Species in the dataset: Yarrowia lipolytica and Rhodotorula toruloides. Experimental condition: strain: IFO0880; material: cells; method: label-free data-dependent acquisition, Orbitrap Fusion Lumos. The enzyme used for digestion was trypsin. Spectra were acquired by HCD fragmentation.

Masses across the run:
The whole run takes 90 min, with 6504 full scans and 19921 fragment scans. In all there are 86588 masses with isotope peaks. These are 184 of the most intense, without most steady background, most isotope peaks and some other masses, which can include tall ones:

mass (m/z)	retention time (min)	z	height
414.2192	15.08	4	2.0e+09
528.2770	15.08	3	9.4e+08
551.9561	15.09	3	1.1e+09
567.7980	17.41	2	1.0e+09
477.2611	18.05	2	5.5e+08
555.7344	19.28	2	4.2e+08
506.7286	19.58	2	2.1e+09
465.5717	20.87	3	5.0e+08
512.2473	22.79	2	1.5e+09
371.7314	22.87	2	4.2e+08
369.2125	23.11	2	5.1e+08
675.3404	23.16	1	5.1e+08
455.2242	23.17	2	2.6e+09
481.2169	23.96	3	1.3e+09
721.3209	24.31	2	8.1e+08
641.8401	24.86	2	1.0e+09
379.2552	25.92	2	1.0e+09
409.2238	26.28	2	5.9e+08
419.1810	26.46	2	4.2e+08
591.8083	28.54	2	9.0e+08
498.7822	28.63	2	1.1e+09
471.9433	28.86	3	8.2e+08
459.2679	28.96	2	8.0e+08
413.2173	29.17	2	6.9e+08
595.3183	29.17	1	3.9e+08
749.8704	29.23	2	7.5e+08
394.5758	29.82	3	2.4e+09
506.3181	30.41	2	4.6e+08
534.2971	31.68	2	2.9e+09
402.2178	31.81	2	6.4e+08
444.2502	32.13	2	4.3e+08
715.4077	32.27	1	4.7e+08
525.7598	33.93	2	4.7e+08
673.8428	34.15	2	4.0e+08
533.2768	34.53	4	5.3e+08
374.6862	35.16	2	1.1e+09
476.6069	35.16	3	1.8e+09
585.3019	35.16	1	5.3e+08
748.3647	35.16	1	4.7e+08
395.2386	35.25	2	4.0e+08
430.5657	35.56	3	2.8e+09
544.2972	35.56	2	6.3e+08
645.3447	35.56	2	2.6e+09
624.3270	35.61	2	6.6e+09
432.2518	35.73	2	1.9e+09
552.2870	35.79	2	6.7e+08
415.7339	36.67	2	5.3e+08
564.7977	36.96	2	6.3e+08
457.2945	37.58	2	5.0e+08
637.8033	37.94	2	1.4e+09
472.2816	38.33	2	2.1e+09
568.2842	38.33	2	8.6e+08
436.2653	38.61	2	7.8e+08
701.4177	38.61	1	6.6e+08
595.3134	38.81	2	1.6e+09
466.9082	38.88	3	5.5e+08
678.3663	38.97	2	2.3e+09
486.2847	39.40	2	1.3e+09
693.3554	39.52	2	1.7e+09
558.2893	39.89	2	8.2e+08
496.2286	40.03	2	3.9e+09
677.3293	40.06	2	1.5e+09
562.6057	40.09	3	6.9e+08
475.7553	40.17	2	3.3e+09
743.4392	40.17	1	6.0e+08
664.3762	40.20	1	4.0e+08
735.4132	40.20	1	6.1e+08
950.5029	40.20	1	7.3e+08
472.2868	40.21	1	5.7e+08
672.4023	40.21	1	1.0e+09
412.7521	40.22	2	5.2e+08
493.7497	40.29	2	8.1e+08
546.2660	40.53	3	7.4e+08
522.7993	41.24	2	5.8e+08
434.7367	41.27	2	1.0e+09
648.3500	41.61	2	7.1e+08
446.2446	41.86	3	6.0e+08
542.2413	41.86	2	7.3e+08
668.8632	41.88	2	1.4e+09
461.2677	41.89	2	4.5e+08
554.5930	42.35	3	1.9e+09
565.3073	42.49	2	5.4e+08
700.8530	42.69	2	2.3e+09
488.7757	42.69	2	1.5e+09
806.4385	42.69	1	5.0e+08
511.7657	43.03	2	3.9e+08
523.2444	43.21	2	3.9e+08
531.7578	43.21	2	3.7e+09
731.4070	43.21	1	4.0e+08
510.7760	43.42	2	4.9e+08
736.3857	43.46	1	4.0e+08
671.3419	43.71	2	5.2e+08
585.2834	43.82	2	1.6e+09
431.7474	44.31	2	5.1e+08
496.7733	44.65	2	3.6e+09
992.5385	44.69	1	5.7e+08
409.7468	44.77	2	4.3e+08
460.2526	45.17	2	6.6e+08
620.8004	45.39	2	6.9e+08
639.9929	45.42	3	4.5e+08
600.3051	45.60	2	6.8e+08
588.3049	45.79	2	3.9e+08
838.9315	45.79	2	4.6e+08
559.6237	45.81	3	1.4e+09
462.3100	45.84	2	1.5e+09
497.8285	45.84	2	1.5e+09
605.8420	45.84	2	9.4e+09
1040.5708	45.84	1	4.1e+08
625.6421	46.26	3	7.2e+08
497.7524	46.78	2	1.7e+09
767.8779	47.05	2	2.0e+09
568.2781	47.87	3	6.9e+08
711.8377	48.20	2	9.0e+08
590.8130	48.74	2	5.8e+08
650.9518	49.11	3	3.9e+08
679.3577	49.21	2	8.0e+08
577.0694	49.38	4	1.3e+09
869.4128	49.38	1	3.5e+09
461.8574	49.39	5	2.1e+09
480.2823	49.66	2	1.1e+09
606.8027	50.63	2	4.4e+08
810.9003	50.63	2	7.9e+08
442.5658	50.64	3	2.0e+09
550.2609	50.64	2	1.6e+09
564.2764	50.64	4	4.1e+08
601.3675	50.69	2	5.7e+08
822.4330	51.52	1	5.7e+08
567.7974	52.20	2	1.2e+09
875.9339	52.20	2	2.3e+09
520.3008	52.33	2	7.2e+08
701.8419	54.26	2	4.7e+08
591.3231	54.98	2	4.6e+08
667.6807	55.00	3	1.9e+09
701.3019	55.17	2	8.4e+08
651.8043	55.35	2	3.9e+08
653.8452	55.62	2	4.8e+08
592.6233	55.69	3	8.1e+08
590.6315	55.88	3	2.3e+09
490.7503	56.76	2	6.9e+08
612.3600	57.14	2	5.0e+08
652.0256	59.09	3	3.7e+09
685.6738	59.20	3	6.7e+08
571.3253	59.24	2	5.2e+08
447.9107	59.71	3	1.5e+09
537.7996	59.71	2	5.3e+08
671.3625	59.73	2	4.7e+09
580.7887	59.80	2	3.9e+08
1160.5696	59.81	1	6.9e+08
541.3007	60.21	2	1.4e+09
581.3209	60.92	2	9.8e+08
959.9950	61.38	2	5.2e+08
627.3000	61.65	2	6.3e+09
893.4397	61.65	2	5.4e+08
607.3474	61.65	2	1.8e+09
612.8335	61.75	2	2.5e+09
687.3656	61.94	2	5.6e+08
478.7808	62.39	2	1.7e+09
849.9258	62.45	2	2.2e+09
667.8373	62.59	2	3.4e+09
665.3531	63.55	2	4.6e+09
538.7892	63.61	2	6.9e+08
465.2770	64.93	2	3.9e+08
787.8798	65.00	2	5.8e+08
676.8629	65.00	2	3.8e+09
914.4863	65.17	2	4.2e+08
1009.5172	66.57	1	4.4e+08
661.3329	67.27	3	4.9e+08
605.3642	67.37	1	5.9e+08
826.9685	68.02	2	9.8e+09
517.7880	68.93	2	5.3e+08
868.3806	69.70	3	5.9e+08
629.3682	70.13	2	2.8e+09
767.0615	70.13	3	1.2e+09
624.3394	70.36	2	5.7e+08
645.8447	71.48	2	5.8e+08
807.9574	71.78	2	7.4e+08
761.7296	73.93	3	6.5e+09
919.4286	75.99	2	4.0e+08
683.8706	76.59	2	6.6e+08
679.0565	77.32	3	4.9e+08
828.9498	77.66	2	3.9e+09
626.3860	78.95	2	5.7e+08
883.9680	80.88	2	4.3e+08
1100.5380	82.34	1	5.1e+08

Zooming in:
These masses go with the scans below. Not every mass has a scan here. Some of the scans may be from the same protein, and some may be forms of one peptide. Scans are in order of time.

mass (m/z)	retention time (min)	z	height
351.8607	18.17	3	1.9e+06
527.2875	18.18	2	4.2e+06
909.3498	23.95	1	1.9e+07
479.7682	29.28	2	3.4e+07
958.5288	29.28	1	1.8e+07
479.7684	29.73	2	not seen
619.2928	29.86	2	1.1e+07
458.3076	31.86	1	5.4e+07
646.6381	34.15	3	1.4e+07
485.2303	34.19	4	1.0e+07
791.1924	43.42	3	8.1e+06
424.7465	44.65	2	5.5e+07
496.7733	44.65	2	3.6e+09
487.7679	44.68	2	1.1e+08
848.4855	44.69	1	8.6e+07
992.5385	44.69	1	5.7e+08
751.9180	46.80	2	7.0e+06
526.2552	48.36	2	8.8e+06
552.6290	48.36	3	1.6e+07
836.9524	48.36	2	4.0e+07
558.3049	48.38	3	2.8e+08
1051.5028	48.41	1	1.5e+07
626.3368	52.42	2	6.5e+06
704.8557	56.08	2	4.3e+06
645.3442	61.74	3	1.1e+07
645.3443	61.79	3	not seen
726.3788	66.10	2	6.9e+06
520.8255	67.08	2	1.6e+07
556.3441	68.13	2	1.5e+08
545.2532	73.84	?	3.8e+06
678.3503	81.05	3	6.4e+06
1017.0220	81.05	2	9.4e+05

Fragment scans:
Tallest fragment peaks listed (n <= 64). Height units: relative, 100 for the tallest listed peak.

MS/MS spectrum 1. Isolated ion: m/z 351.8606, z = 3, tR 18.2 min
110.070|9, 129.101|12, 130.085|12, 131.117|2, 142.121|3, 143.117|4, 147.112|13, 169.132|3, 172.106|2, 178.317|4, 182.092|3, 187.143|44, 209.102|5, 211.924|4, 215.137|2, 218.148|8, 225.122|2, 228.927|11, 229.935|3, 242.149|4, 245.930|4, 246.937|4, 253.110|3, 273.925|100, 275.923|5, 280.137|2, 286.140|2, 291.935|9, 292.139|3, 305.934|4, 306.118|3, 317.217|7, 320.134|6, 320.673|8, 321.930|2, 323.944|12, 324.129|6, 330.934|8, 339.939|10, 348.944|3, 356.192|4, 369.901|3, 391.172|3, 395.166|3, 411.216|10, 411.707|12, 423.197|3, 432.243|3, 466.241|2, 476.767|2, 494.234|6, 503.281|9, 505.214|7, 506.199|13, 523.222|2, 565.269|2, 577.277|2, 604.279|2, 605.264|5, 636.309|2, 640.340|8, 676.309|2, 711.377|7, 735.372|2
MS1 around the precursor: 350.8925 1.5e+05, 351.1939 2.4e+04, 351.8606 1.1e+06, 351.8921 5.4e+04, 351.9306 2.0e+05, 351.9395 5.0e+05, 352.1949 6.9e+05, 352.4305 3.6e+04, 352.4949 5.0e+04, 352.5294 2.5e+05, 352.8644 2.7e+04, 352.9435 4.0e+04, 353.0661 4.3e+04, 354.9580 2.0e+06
Potential peptides: {"TLQAHADVAK": "99%"}
From: RHTO0S09e01420g1_1 (RHTO0S_09e01420g, A0A061B336)
Interpreted peaks:
187.143,a_2
147.112,y_1
129.101,y_1-H2O
411.707,y_8-NH3++
130.085,y_1-NH3
411.216,y_8-H2O++
503.281,y_5
110.070,imm H
640.340,y_6
320.673,y_6++
218.148,y_2
711.377,y_7
317.217,y_3
324.129,internal-HAD
356.192,y_7++
395.166,internal-AHAD
423.197,internal-HADV
432.243,y_4
215.137,b_2
280.137,internal-AHA
476.767,y_9++
286.140,internal-ADV

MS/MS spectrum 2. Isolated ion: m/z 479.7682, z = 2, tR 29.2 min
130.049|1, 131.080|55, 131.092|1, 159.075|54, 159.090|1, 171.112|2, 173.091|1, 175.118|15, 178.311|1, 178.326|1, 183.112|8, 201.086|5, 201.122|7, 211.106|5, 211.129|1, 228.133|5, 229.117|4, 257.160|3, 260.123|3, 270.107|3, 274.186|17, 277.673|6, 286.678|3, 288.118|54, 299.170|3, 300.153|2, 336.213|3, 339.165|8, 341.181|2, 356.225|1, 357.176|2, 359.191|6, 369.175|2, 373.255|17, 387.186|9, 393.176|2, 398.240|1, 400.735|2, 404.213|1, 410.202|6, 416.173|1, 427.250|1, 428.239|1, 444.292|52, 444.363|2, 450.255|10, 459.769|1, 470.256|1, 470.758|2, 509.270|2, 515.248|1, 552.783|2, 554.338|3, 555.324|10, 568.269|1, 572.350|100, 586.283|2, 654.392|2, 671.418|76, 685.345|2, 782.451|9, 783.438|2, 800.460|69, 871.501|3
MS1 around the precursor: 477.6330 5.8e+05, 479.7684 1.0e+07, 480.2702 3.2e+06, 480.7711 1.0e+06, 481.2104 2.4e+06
Potential peptides: {"SAEVQAVVR": "99%"}
From: RHTO0S09e01420g1_1 (RHTO0S_09e01420g, A0A061B336)
Interpreted peaks:
572.350,y_5
671.418,y_6
800.460,y_7
131.080,a_2
159.075,b_2
288.118,b_3
444.292,y_4
274.186,y_2
373.255,y_3
175.118,y_1
555.324,y_5-NH3
387.186,b_4
782.451,y_7-H2O
339.165,internal-EVQ-H2O
201.122,internal-EV-CO
359.191,a_4
211.106,internal-EV-H2O
228.133,internal-VQ
201.086,internal-AE
229.117,internal-EV
270.107,b_3-H2O
336.213,y_6++
257.160,y_2-NH3
286.678,y_5++
260.123,a_3
871.501,y_8
299.170,internal-VQA
470.758,prec-H2O++
369.175,b_4-H2O
783.438,y_7-NH3
654.392,y_6-NH3
357.176,internal-EVQ
586.283,b_6
400.735,y_7++
171.112,internal-AV
300.153,internal-AEV
685.345,b_7
427.250,y_8-H2O++
173.091,internal-AE-CO
398.240,internal-VQAV
568.269,b_6-H2O
515.248,b_5
356.225,y_3-NH3

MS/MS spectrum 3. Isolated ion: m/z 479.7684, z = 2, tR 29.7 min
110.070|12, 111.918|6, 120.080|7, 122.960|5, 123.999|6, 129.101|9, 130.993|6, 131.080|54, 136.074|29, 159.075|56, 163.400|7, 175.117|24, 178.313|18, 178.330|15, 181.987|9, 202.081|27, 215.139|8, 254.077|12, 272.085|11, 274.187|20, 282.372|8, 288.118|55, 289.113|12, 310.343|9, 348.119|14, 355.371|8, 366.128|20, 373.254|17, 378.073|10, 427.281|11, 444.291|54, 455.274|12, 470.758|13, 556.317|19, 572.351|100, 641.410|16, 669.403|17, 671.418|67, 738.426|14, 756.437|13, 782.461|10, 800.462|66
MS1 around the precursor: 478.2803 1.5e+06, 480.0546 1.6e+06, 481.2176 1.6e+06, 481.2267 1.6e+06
Same precursor as scan 2 and at about the same time. Recurring here: that scan's b_3, y_1, y_2, y_3, y_4, y_5, y_6 and y_7.
Potential peptides: {"SAEVQAVVR": "99%"}
From: RHTO0S09e01420g1_1 (RHTO0S_09e01420g, A0A061B336)
Interpreted peaks:
572.351,y_5
671.418,y_6
800.462,y_7
159.075,b_2
288.118,b_3
444.291,y_4
131.080,a_2
175.117,y_1
274.187,y_2
373.254,y_3
470.758,prec-H2O++

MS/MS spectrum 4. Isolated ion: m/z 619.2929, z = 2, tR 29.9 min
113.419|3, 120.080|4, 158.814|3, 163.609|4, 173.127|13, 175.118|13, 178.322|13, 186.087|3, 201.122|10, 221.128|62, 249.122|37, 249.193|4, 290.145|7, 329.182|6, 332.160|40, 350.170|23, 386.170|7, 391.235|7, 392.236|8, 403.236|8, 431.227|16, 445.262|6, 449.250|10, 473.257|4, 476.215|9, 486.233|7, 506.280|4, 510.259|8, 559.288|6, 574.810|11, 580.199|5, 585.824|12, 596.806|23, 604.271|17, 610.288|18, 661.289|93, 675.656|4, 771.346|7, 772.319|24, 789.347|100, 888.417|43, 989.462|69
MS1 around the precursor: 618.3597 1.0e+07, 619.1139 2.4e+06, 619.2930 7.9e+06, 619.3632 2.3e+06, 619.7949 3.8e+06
Potential peptides: {"TFTVQGGAGEDR": "99%"}
From: BY PROTMAP: gi|472581915|gb|EMS19623.1| kinesin family member 20/23 [Rhodosporidium toruloides NP11] gi|647394960|emb|CDR36196.1| RHTO0S01e16358g1_1 [Rhodosporidium toruloides] (FGENESH: predicted gene_1.748, A0A0K3C8F1)
Interpreted peaks:
789.347,y_8
661.289,y_7
989.462,y_10
221.128,a_2
888.417,y_9
332.160,b_3-H2O
249.122,b_2
772.319,y_8-NH3
350.170,b_3
610.288,prec-H2O++
604.271,y_6
431.227,b_4-H2O
175.118,y_1
173.127,internal-TV-CO
201.122,internal-TV
476.215,y_4
486.233,y_10-H2O++
771.346,y_8-H2O
290.145,y_2
386.170,y_8-H2O++
559.288,b_5-H2O
329.182,internal-TVQ
120.080,imm F
186.087,internal-QG

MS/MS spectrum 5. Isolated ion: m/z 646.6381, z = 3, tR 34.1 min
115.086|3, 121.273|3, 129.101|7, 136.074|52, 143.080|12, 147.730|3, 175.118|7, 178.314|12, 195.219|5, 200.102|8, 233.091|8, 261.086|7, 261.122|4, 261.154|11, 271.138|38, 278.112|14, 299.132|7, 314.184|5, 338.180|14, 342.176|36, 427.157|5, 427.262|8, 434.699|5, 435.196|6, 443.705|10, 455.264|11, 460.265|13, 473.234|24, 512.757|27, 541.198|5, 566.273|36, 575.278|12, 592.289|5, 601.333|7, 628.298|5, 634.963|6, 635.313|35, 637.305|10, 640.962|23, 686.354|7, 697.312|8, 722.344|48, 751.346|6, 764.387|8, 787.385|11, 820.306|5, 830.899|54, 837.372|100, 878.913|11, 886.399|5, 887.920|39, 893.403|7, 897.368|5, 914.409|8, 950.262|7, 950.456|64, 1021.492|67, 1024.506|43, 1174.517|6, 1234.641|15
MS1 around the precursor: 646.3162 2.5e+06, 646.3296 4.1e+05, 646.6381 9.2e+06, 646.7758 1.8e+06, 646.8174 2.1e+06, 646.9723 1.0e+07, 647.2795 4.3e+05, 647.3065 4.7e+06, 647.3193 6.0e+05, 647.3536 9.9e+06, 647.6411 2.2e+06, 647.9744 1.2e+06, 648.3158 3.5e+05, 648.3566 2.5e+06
Potential peptides: {"YNSSDHPIPYYKPDGGK": "99%"}
From: Replication factor C subunit 1 (AAT19DRAFT_14680, A0A2T0A8I2)
Interpreted peaks:
830.899,y_15++
136.074,imm Y
1024.506,y_9
887.920,y_16++
512.757,y_9++
473.234,y_5
640.962,prec-NH3+++
1234.641,y_11
278.112,b_2
261.154,y_3
878.913,y_16-H2O++
787.385,y_14++
764.387,y_7
129.101,y_1-H2O
601.333,y_6
686.354,y_12++
261.086,b_2-NH3
1174.517,b_10
897.368,b_8-NH3
427.157,internal-SSDH

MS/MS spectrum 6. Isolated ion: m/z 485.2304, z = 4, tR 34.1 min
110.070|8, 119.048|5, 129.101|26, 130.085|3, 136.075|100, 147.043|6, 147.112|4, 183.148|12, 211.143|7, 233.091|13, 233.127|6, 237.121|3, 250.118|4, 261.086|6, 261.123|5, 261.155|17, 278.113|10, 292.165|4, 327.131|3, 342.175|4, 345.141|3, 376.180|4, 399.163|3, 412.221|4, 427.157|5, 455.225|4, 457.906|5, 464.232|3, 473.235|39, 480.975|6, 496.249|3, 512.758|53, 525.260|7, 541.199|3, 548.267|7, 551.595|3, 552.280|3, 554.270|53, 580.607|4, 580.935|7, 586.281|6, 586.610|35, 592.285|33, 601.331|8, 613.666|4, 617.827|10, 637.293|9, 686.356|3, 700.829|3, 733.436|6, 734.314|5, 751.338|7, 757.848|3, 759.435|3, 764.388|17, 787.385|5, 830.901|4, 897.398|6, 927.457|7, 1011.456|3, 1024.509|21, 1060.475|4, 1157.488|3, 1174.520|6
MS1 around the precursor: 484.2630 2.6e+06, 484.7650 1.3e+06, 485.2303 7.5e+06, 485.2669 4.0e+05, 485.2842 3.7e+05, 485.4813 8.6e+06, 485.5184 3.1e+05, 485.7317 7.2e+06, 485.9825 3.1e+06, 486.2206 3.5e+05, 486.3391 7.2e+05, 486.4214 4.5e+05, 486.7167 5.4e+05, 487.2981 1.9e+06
Same neutral mass as scan 5, in a different charge state and at about the same time. The peaks in common include that scan's y_5, y_6, y_7, y_9, y_9++, y_12++, y_14++ and y_15++.
Potential peptides: {"YNSSDHPIPYYKPDGGK": "99%"}
From: Replication factor C subunit 1 (AAT19DRAFT_14680, A0A2T0A8I2)
Interpreted peaks:
136.075,imm Y
554.270,y_15+++
512.758,y_9++
473.235,y_5
592.285,y_16+++
129.101,y_1-H2O
1024.509,y_9
261.155,y_3
764.388,y_7
183.148,internal-PI-CO
278.113,b_2
617.827,y_11++
601.331,y_6
110.070,imm H
211.143,internal-PI
927.457,y_8
525.260,y_14+++
480.975,prec-NH3++++
233.127,internal-PY-CO
261.086,b_2-NH3
1174.520,b_10
787.385,y_14++
427.157,internal-SSDH
457.906,y_12+++
261.123,internal-PY
147.112,y_1
455.225,y_5-H2O
342.175,y_9+++
292.165,y_6-H2O++
830.901,y_15++
376.180,y_4
412.221,y_11+++
250.118,a_2
496.249,y_13+++
237.121,y_5++
1157.488,b_10-NH3
130.085,y_1-NH3
686.356,y_12++
552.280,internal-PYYK
464.232,y_8++
1011.456,b_9
327.131,internal-PDGG

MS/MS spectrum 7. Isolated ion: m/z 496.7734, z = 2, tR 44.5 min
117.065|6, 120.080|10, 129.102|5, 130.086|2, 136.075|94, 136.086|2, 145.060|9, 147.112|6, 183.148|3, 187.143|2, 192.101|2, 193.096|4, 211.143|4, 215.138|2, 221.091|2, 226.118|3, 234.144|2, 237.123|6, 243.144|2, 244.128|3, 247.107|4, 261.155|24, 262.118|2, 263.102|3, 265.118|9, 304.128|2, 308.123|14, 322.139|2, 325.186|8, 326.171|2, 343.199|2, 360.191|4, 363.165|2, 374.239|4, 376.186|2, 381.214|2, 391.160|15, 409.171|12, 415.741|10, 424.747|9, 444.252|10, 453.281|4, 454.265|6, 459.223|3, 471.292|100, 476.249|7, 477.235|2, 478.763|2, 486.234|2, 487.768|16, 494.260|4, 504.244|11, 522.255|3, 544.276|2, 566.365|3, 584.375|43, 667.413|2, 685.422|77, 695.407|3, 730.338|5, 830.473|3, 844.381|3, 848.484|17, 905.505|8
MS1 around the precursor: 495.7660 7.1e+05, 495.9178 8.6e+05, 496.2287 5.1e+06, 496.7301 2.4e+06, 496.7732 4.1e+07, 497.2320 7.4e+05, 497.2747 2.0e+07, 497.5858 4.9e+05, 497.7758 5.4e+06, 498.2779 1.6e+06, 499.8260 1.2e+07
Potential peptides: {"SGYTLPINK": "99%"}
From: RHTO0S09e01420g1_1 (RHTO0S_09e01420g, A0A061B336)
Interpreted peaks:
471.292,y_4
136.075,imm Y
685.422,y_6
584.375,y_5
261.155,y_2
848.484,y_7
487.768,prec-H2O++
391.160,b_4-H2O
308.123,b_3
409.171,b_4
504.244,b_5-H2O
415.741,y_7-H2O++
444.252,y_8-H2O++
424.747,y_7++
145.060,b_2
265.118,internal-YT
905.505,y_8
325.186,internal-PIN
237.123,internal-YT-CO
117.065,a_2
454.265,y_4-NH3
147.112,y_1
129.102,y_1-H2O
247.107,internal-YT-H2O
453.281,y_4-H2O
193.096,internal-GY-CO
494.260,a_5
374.239,y_3
211.143,internal-LP
244.128,y_2-NH3
183.148,internal-LP-CO
522.255,b_5
830.473,y_7-H2O
304.128,internal-GYT-H2O
322.139,internal-GYT
243.144,y_2-H2O
130.086,y_1-NH3
187.143,internal-TL-CO
667.413,y_6-H2O
221.091,internal-GY
215.138,internal-TL
Apparently also in the isolation window: FNDAYFSK (2+), giving y_2 234.144, b_2 262.118, y_3 381.214, y_4 544.276, y_6 730.338, y_7 844.381

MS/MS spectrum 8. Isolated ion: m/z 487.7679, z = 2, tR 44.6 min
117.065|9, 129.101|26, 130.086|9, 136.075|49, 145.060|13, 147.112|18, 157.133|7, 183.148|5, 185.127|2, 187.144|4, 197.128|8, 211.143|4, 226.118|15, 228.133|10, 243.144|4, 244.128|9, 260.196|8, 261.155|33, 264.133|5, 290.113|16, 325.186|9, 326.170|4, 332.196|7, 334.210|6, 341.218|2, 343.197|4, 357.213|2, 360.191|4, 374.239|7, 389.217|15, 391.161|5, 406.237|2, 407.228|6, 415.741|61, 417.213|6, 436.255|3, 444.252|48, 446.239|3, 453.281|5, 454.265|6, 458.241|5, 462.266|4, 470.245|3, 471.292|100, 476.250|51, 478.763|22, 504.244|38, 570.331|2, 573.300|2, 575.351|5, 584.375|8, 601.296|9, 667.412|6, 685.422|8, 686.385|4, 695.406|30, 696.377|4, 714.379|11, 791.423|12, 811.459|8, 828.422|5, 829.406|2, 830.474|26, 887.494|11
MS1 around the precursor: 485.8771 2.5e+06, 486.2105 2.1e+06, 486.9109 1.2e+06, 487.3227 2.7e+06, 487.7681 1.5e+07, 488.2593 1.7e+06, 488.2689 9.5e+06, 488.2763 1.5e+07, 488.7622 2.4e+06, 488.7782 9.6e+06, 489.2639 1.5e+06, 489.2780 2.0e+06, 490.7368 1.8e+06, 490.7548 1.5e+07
Relative to scan 7, the neutral mass is about 18.01 Da lighter. Shared peaks include scan 7's b_2, y_1, y_2, y_3, y_4 and y_5. Shifted by that mass, divided by the ion's charge: scan 7's b_4 to 391.161, b_5 to 504.244, y_6 to 667.412, y_7 to 830.474, y_7++ to 415.741.
Potential peptides: {"SGYT(-h2o)LPINK": "70%", "none of these": "30%"}
From: RHTO0S09e01420g1_1 (RHTO0S_09e01420g, A0A061B336), if the peptide is right
Interpreted peaks:
471.292,y_4
415.741,y_7++
476.250,a_5
136.075,imm Y
444.252,y_8++
504.244,b_5
261.155,y_2
129.101,y_1-H2O
830.474,y_7
478.763,prec-H2O++
147.112,y_1
290.113,b_3-H2O
145.060,b_2
887.494,y_8
714.379,b_7
228.133,internal-IN
117.065,a_2
325.186,internal-PIN
244.128,y_2-NH3
601.296,b_6
130.086,y_1-NH3
584.375,y_5
197.128,internal-T(-h2o)L
374.239,y_3
454.265,y_4-NH3
417.213,internal-GYT(-h2o)L
334.210,y_6++
407.228,y_7-NH3++
667.412,y_6
453.281,y_4-H2O
183.148,internal-LP-CO
828.422,b_8
391.161,b_4
211.143,internal-LP
686.385,a_7
243.144,y_2-H2O
360.191,internal-YT(-h2o)L
573.300,a_6
357.213,y_3-NH3

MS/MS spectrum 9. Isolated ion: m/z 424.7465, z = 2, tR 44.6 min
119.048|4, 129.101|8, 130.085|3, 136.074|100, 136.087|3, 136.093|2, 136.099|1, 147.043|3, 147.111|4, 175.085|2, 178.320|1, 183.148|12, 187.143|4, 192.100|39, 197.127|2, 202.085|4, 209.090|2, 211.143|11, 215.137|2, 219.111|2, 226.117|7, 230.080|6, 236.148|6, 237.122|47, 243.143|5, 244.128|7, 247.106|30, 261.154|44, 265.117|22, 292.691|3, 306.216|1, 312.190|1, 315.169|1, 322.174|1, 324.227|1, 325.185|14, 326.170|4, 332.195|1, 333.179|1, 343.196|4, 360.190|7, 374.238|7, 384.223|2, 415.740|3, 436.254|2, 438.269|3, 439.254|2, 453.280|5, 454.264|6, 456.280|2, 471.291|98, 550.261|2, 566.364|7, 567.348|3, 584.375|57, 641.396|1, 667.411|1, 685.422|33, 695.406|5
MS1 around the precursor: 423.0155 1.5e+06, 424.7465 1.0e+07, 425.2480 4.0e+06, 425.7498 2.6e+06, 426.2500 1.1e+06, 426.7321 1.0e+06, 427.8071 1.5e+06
Relative to scan 7, this peptide measures about 144.05 Da lighter. The two peak together, so the shorter may have broken off the longer in the ion source. The peaks in common include scan 7's y_1, y_2, y_3, y_4, y_5 and y_6. Shifted by that mass: scan 7's b_4 to 265.117 (b_2 here).
Potential peptides: {"YTLPINK": "99%"}
From: RHTO0S09e01420g1_1 (RHTO0S_09e01420g, A0A061B336)
Interpreted peaks:
136.074,imm Y
471.291,y_4
584.375,y_5
237.122,a_2
261.154,y_2
685.422,y_6
247.106,b_2-H2O
265.117,b_2
325.185,internal-PIN
183.148,internal-LP-CO
211.143,internal-LP
129.101,y_1-H2O
360.190,b_3-H2O
244.128,y_2-NH3
374.238,y_3
236.148,y_4++
454.264,y_4-NH3
453.280,y_4-H2O
243.143,y_2-H2O
147.111,y_1
187.143,internal-TL-CO
438.269,internal-LPIN
567.348,y_5-NH3
292.691,y_5++
415.740,prec-H2O++
130.085,y_1-NH3
215.137,internal-TL
197.127,internal-TL-H2O
324.227,internal-LPI
312.190,internal-TLP
667.411,y_6-H2O

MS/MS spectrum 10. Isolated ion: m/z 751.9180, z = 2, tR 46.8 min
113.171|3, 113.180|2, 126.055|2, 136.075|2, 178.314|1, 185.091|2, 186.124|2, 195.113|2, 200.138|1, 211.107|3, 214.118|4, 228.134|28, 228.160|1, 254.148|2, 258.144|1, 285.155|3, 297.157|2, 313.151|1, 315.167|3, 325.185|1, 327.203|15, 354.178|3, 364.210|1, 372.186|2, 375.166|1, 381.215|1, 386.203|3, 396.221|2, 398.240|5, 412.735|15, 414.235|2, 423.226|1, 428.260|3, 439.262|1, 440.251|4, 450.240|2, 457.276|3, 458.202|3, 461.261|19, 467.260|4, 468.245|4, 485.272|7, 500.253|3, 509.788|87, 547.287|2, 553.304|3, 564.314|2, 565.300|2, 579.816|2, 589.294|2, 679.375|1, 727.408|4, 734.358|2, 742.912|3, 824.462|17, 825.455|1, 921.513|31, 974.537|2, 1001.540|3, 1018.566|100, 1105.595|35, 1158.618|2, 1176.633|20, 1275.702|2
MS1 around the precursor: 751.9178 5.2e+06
Potential peptides: {"LNVASPPPPTTPGVR": "99%"}
From: BY PROTMAP: gi|472581915|gb|EMS19623.1| kinesin family member 20/23 [Rhodosporidium toruloides NP11] gi|647394960|emb|CDR36196.1| RHTO0S01e16358g1_1 [Rhodosporidium toruloides] (FGENESH: predicted gene_1.748, A0A0K3C8F1)
Interpreted peaks:
1018.566,y_10
509.788,y_10++
1105.595,y_11
921.513,y_9
228.134,b_2
1176.633,y_12
461.261,y_9++
824.462,y_8
327.203,b_3
412.735,y_8++
485.272,b_5
398.240,b_4
467.260,b_5-H2O
214.118,internal-NV
727.408,y_7
468.245,b_5-NH3
742.912,prec-H2O++
553.304,y_11++
428.260,y_4
211.107,b_2-NH3
285.155,internal-NVA
457.276,a_5
1001.540,y_10-NH3
1275.702,y_13
372.186,internal-NVAS
564.314,b_6-H2O
195.113,internal-PP
185.091,internal-SP
579.816,y_12-H2O++
1158.618,y_12-H2O
186.124,internal-NV-CO
974.537,b_10
254.148,internal-PGV
565.300,b_6-NH3
258.144,internal-VAS
381.215,b_4-NH3
364.210,y_7++
200.138,a_2
679.375,b_7

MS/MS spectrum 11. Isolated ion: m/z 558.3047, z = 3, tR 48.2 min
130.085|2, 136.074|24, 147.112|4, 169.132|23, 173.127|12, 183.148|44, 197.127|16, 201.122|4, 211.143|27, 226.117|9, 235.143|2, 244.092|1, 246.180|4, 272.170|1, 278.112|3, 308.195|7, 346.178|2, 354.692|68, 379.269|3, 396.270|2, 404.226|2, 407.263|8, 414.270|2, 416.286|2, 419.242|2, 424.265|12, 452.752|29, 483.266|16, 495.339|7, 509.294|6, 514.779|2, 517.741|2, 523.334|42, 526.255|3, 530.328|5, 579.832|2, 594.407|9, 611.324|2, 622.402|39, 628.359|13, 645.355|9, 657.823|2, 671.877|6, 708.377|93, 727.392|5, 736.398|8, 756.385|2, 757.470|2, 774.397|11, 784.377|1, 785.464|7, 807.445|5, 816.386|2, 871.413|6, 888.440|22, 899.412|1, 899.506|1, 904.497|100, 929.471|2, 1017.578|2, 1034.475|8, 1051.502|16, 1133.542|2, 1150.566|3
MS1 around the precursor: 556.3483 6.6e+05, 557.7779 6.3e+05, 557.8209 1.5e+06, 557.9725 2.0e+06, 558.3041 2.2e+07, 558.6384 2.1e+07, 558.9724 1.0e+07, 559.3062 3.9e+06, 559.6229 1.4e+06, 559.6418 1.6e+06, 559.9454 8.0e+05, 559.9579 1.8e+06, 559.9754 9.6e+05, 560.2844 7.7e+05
Potential peptides: {"RGPLVVYNEDNGIVK": "99%"}
From: RHTO0S09e01420g1_1 (RHTO0S_09e01420g, A0A061B336)
Interpreted peaks:
523.334,b_5
622.402,b_6
136.074,imm Y
888.440,y_8
1051.502,y_9
424.265,b_4
774.397,y_7
594.407,a_6
645.355,y_6
1034.475,y_9-NH3
785.464,b_7
495.339,a_5
871.413,y_8-NH3
530.328,y_5
246.180,y_2
147.112,y_1
526.255,y_9++
1150.566,y_10
657.823,b_12++
757.470,a_7
416.286,y_4
517.741,y_9-NH3++
514.779,b_9++
1133.542,y_10-NH3
396.270,a_4
756.385,y_7-H2O
130.085,y_1-NH3
899.506,b_8

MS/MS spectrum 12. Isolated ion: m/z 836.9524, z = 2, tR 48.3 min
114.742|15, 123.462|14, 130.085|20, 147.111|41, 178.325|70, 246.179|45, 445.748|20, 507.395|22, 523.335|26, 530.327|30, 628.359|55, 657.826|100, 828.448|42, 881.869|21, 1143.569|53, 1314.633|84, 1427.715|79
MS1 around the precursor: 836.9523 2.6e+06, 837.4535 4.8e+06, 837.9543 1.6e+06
Same neutral mass as scan 11, at another charge and at about the same time. The peaks in common include that scan's b_5, b_12++, y_1, y_2 and y_5.
Potential peptides: {"RGPLVVYNEDNGIVK": "90%"}
From: RHTO0S09e01420g1_1 (RHTO0S_09e01420g, A0A061B336)
Interpreted peaks:
657.826,b_12++
1314.633,b_12
1427.715,b_13
1143.569,b_10
246.179,y_2
147.111,y_1
530.327,y_5
523.335,b_5
130.085,y_1-NH3

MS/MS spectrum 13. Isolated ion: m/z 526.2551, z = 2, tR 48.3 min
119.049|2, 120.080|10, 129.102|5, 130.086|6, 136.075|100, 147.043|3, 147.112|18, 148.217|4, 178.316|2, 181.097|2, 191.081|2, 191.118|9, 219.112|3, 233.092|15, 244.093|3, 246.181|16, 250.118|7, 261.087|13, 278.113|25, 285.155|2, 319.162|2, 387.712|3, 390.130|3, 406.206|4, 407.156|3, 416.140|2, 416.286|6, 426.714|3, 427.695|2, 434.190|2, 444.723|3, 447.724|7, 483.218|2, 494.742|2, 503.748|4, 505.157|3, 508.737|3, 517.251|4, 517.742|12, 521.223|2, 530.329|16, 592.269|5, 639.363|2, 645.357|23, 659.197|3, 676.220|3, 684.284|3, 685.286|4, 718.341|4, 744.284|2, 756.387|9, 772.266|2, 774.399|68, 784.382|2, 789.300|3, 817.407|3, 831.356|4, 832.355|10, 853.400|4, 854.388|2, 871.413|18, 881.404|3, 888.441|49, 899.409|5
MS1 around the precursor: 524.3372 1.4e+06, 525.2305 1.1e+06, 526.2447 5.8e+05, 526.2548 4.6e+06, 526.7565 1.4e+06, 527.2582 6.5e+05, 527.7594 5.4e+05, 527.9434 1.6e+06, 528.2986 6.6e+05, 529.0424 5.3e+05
Relative to scan 12, the neutral mass is about 621.39 Da lighter. The two peak together, so the shorter may have broken off the longer in the ion source. Shared peaks include scan 12's y_1, y_2 and y_5.
Potential peptides: {"YNEDNGIVK": "99%"}
From: RHTO0S09e01420g1_1 (RHTO0S_09e01420g, A0A061B336)
Interpreted peaks:
136.075,imm Y
774.399,y_7
888.441,y_8
278.113,b_2
645.357,y_6
871.413,y_8-NH3
147.112,y_1
246.181,y_2
530.329,y_5
261.087,b_2-NH3
517.742,prec-NH3++
756.387,y_7-H2O
250.118,a_2
130.086,y_1-NH3
416.286,y_4
129.102,y_1-H2O
517.251,prec-H2O++
676.220,b_6-NH3
444.723,y_8++
244.093,internal-NE
407.156,b_3
390.130,b_3-NH3
789.300,b_7-NH3
505.157,b_4-NH3
416.140,internal-EDNG
285.155,internal-NGI

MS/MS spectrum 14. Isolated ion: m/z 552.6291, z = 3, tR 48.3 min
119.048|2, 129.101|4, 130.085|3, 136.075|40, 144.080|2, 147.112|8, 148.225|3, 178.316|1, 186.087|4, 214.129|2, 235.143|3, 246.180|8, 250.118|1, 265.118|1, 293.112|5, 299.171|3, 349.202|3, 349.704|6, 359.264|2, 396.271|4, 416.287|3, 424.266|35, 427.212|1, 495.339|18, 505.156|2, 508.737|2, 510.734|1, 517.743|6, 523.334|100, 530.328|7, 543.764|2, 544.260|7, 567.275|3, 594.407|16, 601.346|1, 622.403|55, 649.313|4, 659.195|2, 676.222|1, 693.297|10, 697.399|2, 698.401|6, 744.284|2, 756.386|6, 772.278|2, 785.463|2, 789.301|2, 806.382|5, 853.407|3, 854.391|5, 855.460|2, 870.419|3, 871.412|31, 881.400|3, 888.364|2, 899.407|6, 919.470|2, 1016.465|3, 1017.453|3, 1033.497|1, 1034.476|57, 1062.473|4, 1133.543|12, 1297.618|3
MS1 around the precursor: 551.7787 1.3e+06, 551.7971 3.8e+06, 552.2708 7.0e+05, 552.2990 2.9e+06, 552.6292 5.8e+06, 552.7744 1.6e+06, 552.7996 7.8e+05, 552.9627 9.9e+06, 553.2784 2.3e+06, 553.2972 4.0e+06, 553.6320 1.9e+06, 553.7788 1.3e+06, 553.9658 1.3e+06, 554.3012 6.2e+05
Relative to scan 12, this peptide measures about 17.02 Da lighter. Recurring here: that scan's b_5, y_1, y_2 and y_5. Shifted by that mass, divided by the ion's charge: that scan's b_12 to 1297.618, b_12++ to 649.313.
Potential peptides: {"RGPLVVYN(-nh3)EDNGIVK": "75%", "none of these": "25%"}
From: RHTO0S09e01420g1_1 (RHTO0S_09e01420g, A0A061B336), if the peptide is right
Interpreted peaks:
523.334,b_5
1034.476,y_9
622.403,b_6
136.075,imm Y
424.266,b_4
871.412,y_8
495.339,a_5
594.407,a_6
1133.543,y_10
246.180,y_2
147.112,y_1
530.328,y_5
756.386,y_7-H2O
517.743,y_9++
854.391,y_8-NH3
396.271,a_4
649.313,b_12++
129.101,y_1-H2O
853.407,y_8-H2O
130.085,y_1-NH3
416.287,y_4
1016.465,y_9-H2O
1297.618,b_12
1017.453,y_9-NH3
567.275,y_10++
785.463,b_7
508.737,y_9-H2O++
359.264,y_3
505.156,internal-YN(-nh3)ED
214.129,b_2

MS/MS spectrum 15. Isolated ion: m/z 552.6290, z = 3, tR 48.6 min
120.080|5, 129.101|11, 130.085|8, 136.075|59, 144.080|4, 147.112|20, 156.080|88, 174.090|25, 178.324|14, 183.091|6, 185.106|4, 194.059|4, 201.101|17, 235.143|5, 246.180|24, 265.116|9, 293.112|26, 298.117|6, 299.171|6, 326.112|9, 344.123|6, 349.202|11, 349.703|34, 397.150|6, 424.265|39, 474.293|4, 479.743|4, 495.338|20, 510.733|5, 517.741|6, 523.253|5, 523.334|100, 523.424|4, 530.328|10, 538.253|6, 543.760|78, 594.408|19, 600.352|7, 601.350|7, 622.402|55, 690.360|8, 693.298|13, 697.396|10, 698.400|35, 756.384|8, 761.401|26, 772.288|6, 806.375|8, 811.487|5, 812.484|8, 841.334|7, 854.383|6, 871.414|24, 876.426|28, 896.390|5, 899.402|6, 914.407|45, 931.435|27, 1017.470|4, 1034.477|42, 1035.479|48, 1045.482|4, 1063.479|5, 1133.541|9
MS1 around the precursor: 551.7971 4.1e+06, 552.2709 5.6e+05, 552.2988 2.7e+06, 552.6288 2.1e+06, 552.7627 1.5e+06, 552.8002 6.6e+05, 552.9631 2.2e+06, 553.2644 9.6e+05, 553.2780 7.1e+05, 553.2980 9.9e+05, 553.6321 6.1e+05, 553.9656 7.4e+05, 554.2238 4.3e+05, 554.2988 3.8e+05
Relative to scan 12, this peptide measures about 17.03 Da lighter. Shared peaks include scan 12's b_5, y_1, y_2 and y_5.
Potential peptides: {"RGPLVVYN(-nh3)EDNGIVK": "75%", "none of these": "25%"}
From: RHTO0S09e01420g1_1 (RHTO0S_09e01420g, A0A061B336), if the peptide is right
Interpreted peaks:
523.334,b_5
136.075,imm Y
622.402,b_6
1035.479,y_9 isotope
1034.477,y_9
424.265,b_4
871.414,y_8
246.180,y_2
147.112,y_1
495.338,a_5
594.408,a_6
129.101,y_1-H2O
530.328,y_5
1133.541,y_10
130.085,y_1-NH3
756.384,y_7-H2O
517.741,y_9++
854.383,y_8-NH3

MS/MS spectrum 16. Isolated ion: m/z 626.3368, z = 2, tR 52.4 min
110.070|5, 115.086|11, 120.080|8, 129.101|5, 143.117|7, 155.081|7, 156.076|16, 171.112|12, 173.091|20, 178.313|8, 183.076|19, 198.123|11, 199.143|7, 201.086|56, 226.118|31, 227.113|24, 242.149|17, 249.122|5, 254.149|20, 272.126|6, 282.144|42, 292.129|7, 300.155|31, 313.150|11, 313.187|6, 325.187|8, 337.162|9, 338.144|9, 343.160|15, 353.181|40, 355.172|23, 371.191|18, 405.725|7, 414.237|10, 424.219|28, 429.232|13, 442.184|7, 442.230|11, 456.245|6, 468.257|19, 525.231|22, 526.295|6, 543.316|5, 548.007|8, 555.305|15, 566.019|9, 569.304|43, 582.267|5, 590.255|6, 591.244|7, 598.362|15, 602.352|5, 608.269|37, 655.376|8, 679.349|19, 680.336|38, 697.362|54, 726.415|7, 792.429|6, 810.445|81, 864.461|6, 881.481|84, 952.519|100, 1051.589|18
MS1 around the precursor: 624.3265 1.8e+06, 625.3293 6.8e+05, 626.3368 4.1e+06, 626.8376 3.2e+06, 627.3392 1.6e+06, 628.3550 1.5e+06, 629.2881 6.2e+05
Potential peptides: {"EAVAALQTLQAH": "99%"}
From: RHTO0S09e01420g1_1 (RHTO0S_09e01420g, A0A061B336)
Interpreted peaks:
952.519,y_9
881.481,y_8
810.445,y_7
201.086,b_2
697.362,y_6
569.304,y_5
282.144,b_3-H2O
353.181,b_4-H2O
680.336,y_6-NH3
300.155,b_3
424.219,b_5-H2O
227.113,y_2
355.172,y_3
173.091,a_2
468.257,y_4
679.349,y_6-H2O
183.076,b_2-H2O
1051.589,y_10
371.191,b_4
242.149,internal-LQ
156.076,y_1
171.112,internal-AV
442.230,b_5
414.237,a_5
337.162,y_3-H2O
338.144,y_3-NH3
143.117,internal-AV-CO
405.725,y_7++
792.429,y_7-H2O
313.187,internal-ALQ
864.461,y_8-NH3
526.295,y_10++
110.070,imm H

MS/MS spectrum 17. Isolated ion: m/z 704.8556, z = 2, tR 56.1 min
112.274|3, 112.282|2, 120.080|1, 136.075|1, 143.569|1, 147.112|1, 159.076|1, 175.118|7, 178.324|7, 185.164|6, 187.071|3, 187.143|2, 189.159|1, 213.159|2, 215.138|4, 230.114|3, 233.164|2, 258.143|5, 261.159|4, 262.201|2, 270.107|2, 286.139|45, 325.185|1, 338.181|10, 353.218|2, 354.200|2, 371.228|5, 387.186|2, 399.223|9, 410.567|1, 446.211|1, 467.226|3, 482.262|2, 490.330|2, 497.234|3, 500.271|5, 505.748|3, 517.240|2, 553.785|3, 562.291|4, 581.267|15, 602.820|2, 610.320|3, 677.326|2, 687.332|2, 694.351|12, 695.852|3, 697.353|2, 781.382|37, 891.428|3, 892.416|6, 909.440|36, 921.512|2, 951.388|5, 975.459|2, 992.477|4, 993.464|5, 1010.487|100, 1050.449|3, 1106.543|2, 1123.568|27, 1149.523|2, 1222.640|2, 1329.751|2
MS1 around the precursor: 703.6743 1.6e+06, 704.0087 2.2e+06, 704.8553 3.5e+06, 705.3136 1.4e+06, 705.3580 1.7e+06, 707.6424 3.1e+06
Potential peptides: {"ADVITQSLNEYR": "99%"}
From: DNA topoisomerase (Rt10032_c09g4017, A0A511KI03)
Interpreted peaks:
1010.487,y_8
286.139,b_3
781.382,y_6
909.440,y_7
1123.568,y_9
581.267,y_4
694.351,y_5
338.181,y_2
399.223,b_4
175.118,y_1
892.416,y_7-NH3
185.164,internal-VI-CO
993.464,y_8-NH3
500.271,b_5
258.143,a_3
371.228,a_4
215.138,internal-IT
992.477,y_8-H2O
562.291,y_9++
497.234,y_8-NH3++
230.114,internal-TQ
187.071,b_2
467.226,y_3
505.748,y_8++
891.428,y_7-H2O
695.852,prec-H2O++
610.320,b_6-H2O
187.143,internal-IT-CO
602.820,y_10-H2O++
482.262,b_5-H2O
1106.543,y_9-NH3
1222.640,y_10
213.159,internal-VI
697.353,b_7-H2O
677.326,y_5-NH3
159.076,a_2
136.075,imm Y

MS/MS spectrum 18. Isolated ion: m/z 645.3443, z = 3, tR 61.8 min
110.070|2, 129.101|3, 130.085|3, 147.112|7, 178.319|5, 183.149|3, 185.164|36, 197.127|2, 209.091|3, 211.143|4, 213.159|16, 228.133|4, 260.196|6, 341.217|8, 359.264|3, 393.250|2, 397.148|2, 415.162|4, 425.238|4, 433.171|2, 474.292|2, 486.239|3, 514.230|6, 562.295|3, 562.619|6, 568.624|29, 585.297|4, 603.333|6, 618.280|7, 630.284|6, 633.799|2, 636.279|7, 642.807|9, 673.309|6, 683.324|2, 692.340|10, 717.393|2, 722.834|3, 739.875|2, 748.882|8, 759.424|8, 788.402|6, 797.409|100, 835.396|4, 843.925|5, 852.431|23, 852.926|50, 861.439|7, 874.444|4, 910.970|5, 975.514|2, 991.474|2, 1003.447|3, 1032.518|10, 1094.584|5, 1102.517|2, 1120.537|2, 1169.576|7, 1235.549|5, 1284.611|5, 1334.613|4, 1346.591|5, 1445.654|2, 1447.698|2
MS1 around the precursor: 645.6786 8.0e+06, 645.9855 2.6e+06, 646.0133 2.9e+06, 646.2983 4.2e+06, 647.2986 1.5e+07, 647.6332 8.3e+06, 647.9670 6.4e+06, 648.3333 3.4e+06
Potential peptides: {"LVQPLVDHGTDGVEDVIK": "99%"}
From: Replication factor C subunit 1 (AAT19DRAFT_14680, A0A2T0A8I2)
Interpreted peaks:
797.409,y_15++
852.926,y_16-NH3++
185.164,a_2
852.431,y_16-H2O++
213.159,b_2
1032.518,y_10
692.340,y_13++
642.807,y_12++
748.882,y_14++
341.217,b_3
759.424,y_7
147.112,y_1
861.439,y_16++
1169.576,y_11
603.333,y_5
788.402,y_15-H2O++
260.196,y_2
910.970,y_17++
1284.611,y_12
228.133,internal-VQ
874.444,y_8
425.238,internal-PLVD
585.297,y_11++
211.143,internal-PL
129.101,y_1-H2O
130.085,y_1-NH3
562.295,internal-PLVDH
183.149,internal-PL-CO
359.264,y_3
474.292,y_4
633.799,y_12-H2O++
110.070,imm H
739.875,y_14-H2O++

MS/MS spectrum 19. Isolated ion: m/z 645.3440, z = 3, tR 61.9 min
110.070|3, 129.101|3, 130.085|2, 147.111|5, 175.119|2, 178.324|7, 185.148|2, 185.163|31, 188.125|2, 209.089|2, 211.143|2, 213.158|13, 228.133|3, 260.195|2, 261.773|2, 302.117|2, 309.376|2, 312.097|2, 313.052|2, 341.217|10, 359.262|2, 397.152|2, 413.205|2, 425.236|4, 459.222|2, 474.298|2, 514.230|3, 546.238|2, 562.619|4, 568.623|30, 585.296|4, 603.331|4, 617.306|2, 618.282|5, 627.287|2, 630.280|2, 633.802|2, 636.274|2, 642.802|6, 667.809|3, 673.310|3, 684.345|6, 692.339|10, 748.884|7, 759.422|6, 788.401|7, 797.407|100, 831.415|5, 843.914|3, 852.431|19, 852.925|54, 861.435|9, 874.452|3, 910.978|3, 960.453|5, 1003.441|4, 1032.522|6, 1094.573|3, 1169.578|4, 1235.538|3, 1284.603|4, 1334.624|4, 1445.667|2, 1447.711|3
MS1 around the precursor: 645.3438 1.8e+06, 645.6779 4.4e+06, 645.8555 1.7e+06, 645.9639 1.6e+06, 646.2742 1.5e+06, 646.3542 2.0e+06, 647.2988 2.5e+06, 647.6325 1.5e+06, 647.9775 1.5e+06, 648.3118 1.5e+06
The same precursor as scan 18 and at about the same time. Shared peaks include scan 18's y_11++, y_12, y_12++, y_13++, y_14++, y_15++, y_16++ and y_17++.
Potential peptides: {"LVQPLVDHGTDGVEDVIK": "99%"}
From: Replication factor C subunit 1 (AAT19DRAFT_14680, A0A2T0A8I2)
Interpreted peaks:
797.407,y_15++
852.925,y_16-NH3++
185.163,a_2
852.431,y_16-H2O++
213.158,b_2
692.339,y_13++
341.217,b_3
861.435,y_16++
748.884,y_14++
1032.522,y_10
642.802,y_12++
759.422,y_7
147.111,y_1
585.296,y_11++
603.331,y_5
1169.578,y_11
425.236,internal-PLVD
1284.603,y_12
910.978,y_17++
874.452,y_8
228.133,internal-VQ
129.101,y_1-H2O
110.070,imm H
260.195,y_2
633.802,y_12-H2O++
359.262,y_3
474.298,y_4
211.143,internal-PL
130.085,y_1-NH3

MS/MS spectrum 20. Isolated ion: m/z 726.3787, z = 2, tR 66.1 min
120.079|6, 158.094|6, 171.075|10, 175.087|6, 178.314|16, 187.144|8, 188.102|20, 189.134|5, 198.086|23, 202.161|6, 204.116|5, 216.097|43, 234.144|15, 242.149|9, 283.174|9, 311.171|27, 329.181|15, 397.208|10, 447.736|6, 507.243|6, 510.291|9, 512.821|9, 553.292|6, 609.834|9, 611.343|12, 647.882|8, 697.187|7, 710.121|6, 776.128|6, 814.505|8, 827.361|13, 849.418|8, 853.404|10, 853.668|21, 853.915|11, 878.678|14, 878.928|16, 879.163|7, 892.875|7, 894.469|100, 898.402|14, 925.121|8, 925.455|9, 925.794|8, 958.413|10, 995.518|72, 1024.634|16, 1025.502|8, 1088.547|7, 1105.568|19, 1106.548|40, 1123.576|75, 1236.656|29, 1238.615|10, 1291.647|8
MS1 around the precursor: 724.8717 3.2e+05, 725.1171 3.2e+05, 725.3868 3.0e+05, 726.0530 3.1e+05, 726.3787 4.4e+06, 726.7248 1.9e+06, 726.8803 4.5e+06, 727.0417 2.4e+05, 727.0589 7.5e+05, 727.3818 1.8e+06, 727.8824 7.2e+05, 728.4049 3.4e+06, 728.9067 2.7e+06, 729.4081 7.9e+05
Potential peptides: {"NTIQTPWTLYSK": "99%"}
From: Replication factor C subunit 1 (AAT19DRAFT_14680, A0A2T0A8I2)
Interpreted peaks:
894.469,y_7
1123.576,y_9
995.518,y_8
216.097,b_2
1106.548,y_9-NH3
1236.656,y_10
311.171,b_3-H2O
198.086,b_2-H2O
188.102,a_2
1105.568,y_9-H2O
329.181,b_3
234.144,y_2
611.343,y_5
397.208,y_3
510.291,y_4
609.834,y_10-H2O++
242.149,internal-IQ
553.292,y_9-H2O++
447.736,y_7++

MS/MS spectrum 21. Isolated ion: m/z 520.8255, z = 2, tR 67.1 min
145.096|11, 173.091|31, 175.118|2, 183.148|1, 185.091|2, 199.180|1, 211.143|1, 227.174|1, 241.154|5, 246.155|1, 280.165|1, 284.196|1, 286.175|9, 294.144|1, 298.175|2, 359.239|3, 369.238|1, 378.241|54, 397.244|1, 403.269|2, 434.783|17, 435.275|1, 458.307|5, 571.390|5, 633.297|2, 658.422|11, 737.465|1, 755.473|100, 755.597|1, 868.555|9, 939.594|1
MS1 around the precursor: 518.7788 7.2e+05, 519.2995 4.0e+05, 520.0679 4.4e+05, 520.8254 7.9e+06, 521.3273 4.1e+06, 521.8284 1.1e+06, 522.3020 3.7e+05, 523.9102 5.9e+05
Potential peptides: {"TALPSLVLAR": "99%"}
From: RHTO0S09e01420g1_1 (RHTO0S_09e01420g, A0A061B336)
Interpreted peaks:
755.473,y_7
378.241,y_7++
173.091,b_2
434.783,y_8++
145.096,a_2
658.422,y_6
868.555,y_8
286.175,b_3
571.390,y_5
458.307,y_4
359.239,y_3
185.091,internal-PS
175.118,y_1
298.175,internal-LPS
369.238,y_7-H2O++
397.244,internal-PSLV
284.196,internal-VLA
939.594,y_9
737.465,y_7-H2O
183.148,internal-LP-CO
246.155,y_2
280.165,internal-LPS-H2O
211.143,internal-LP

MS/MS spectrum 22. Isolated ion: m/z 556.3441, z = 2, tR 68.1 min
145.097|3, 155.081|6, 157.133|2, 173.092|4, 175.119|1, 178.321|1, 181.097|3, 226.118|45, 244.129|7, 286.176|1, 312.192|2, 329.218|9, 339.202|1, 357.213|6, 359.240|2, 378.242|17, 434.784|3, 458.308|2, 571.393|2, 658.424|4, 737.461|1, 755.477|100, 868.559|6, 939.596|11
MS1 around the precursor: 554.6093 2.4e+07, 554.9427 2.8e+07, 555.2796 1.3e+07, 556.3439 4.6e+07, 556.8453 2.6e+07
Compared with scan 21, the neutral mass is about 71.04 Da heavier. The peaks in common include scan 21's y_4, y_5, y_6, y_7, y_7++, y_8, y_8++ and y_9. Shifted by that mass: that scan's b_2 to 244.129 (b_3 here), b_3 to 357.213 (b_4 here).
Potential peptides: {"ATALPSLVLAR": "99%"}
From: RHTO0S09e01420g1_1 (RHTO0S_09e01420g, A0A061B336)
Interpreted peaks:
755.477,y_7
226.118,b_3-H2O
378.242,y_7++
939.596,y_9
329.218,a_4
244.129,b_3
868.559,y_8
155.081,b_2-H2O
357.213,b_4
173.092,b_2
658.424,y_6
145.097,a_2
434.784,y_8++
458.308,y_4
571.393,y_5
359.240,y_3
286.176,internal-TAL
175.119,y_1
339.202,b_4-H2O
737.461,y_7-H2O

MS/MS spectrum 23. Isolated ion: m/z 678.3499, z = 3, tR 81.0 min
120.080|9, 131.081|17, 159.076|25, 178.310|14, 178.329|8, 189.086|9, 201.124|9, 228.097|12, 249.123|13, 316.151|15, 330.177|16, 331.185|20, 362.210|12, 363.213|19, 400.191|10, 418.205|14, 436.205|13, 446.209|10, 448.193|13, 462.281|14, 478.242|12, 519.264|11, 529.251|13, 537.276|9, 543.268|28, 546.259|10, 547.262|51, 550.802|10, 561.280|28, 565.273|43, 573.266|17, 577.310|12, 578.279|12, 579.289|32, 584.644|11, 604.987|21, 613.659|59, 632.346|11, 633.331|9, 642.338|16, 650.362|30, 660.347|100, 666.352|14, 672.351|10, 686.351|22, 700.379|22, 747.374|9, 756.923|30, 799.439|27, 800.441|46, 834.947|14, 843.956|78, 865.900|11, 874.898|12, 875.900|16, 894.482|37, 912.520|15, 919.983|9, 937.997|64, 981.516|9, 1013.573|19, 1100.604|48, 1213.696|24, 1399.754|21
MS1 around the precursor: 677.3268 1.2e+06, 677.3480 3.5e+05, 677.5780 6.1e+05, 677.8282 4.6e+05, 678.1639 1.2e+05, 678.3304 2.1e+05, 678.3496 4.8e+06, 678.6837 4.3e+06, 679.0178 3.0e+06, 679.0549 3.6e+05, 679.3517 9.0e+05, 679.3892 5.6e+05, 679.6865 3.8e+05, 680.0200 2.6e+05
Potential peptides: {"ASSTSSIDALSTLILHSSDK": "99%"}
From: FGENESH: predicted gene_4.104 protein (FGENESH: predicted gene_4.104, A0A0K3CD05)
Interpreted peaks:
843.956,y_16++
937.997,y_18++
1100.604,y_10
800.441,y_15++
894.482,y_17++
756.923,y_14++
799.439,y_7
159.076,b_2
1213.696,y_11
700.379,y_13++
686.351,y_6
1399.754,y_13
1013.573,y_9
573.266,y_5
131.081,a_2
316.151,internal-SID
912.520,y_8
834.947,y_16-H2O++
436.205,y_4
228.097,b_3-H2O
672.351,prec-H2O+++
550.802,y_10++
981.516,y_19++
201.124,internal-SI

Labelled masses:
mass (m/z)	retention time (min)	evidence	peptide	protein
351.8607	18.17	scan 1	TLQAHADVAK	RHTO0S09e01420g1_1 (A0A061B336)
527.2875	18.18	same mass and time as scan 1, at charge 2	TLQAHADVAK	RHTO0S09e01420g1_1 (A0A061B336)
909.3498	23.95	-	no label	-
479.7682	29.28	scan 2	SAEVQAVVR	RHTO0S09e01420g1_1 (A0A061B336)
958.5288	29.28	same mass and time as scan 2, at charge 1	SAEVQAVVR	RHTO0S09e01420g1_1 (A0A061B336)
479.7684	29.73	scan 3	SAEVQAVVR	RHTO0S09e01420g1_1 (A0A061B336)
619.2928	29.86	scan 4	TFTVQGGAGEDR	BY PROTMAP: gi|472581915|gb|EMS19623.1| kinesin family member 20/23 [Rhodosporidium toruloides NP11] gi|647394960|emb|CDR36196.1| RHTO0S01e16358g1_1 [Rhodosporidium toruloides] (A0A0K3C8F1)
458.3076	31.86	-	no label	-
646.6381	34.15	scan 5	YNSSDHPIPYYKPDGGK	Replication factor C subunit 1 (A0A2T0A8I2)
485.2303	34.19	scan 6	YNSSDHPIPYYKPDGGK	Replication factor C subunit 1 (A0A2T0A8I2)
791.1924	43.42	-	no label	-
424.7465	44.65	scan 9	YTLPINK	RHTO0S09e01420g1_1 (A0A061B336)
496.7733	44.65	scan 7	SGYTLPINK	RHTO0S09e01420g1_1 (A0A061B336)
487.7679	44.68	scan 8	SGYT(-h2o)LPINK (uncertain)	RHTO0S09e01420g1_1 (A0A061B336), if the peptide is right
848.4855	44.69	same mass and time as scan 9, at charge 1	YTLPINK	RHTO0S09e01420g1_1 (A0A061B336)
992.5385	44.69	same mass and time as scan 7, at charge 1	SGYTLPINK	RHTO0S09e01420g1_1 (A0A061B336)
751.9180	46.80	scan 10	LNVASPPPPTTPGVR	BY PROTMAP: gi|472581915|gb|EMS19623.1| kinesin family member 20/23 [Rhodosporidium toruloides NP11] gi|647394960|emb|CDR36196.1| RHTO0S01e16358g1_1 [Rhodosporidium toruloides] (A0A0K3C8F1)
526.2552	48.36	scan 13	YNEDNGIVK	RHTO0S09e01420g1_1 (A0A061B336)
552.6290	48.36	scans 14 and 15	RGPLVVYN(-nh3)EDNGIVK (uncertain)	RHTO0S09e01420g1_1 (A0A061B336), if the peptide is right
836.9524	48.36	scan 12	RGPLVVYNEDNGIVK	RHTO0S09e01420g1_1 (A0A061B336)
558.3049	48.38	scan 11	RGPLVVYNEDNGIVK	RHTO0S09e01420g1_1 (A0A061B336)
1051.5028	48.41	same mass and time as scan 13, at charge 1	YNEDNGIVK	RHTO0S09e01420g1_1 (A0A061B336)
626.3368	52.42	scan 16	EAVAALQTLQAH	RHTO0S09e01420g1_1 (A0A061B336)
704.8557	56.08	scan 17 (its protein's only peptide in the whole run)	ADVITQSLNEYR	DNA topoisomerase (A0A511KI03) (rests on one peptide)
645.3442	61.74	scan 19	LVQPLVDHGTDGVEDVIK	Replication factor C subunit 1 (A0A2T0A8I2)
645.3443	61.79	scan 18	LVQPLVDHGTDGVEDVIK	Replication factor C subunit 1 (A0A2T0A8I2)
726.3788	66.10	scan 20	NTIQTPWTLYSK	Replication factor C subunit 1 (A0A2T0A8I2)
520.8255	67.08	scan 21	TALPSLVLAR	RHTO0S09e01420g1_1 (A0A061B336)
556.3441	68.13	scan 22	ATALPSLVLAR	RHTO0S09e01420g1_1 (A0A061B336)
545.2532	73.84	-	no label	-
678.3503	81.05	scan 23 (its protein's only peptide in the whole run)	ASSTSSIDALSTLILHSSDK	FGENESH: predicted gene_4.104 protein (A0A0K3CD05) (rests on one peptide)
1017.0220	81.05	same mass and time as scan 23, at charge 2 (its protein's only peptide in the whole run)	ASSTSSIDALSTLILHSSDK	FGENESH: predicted gene_4.104 protein (A0A0K3CD05) (rests on one peptide)

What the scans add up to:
- Scans 1, 2, 3, 7, 9, 11, 12, 13, 16, 21 and 22: 9 peptides of RHTO0S09e01420g1_1 (RHTO0S_09e01420g, A0A061B336). These scans cover residues 128-138, 164-180, 203-217, 273-281 and 293-301 of its 373 residues. Scans 8, 14 and 15 may belong here too.
- Scans 4 and 10: 2 peptides of BY PROTMAP: gi|472581915|gb|EMS19623.1| kinesin family member 20/23 [Rhodosporidium toruloides NP11] gi|647394960|emb|CDR36196.1| RHTO0S01e16358g1_1 [Rhodosporidium toruloides] (FGENESH: predicted gene_1.748, A0A0K3C8F1). These scans cover residues 95-109 and 328-339 of its 1084 residues.
- Scans 5, 6, 18, 19 and 20: 3 peptides of Replication factor C subunit 1 (AAT19DRAFT_14680, A0A2T0A8I2). These scans cover residues 558-569, 729-746 and 791-807 of its 944 residues.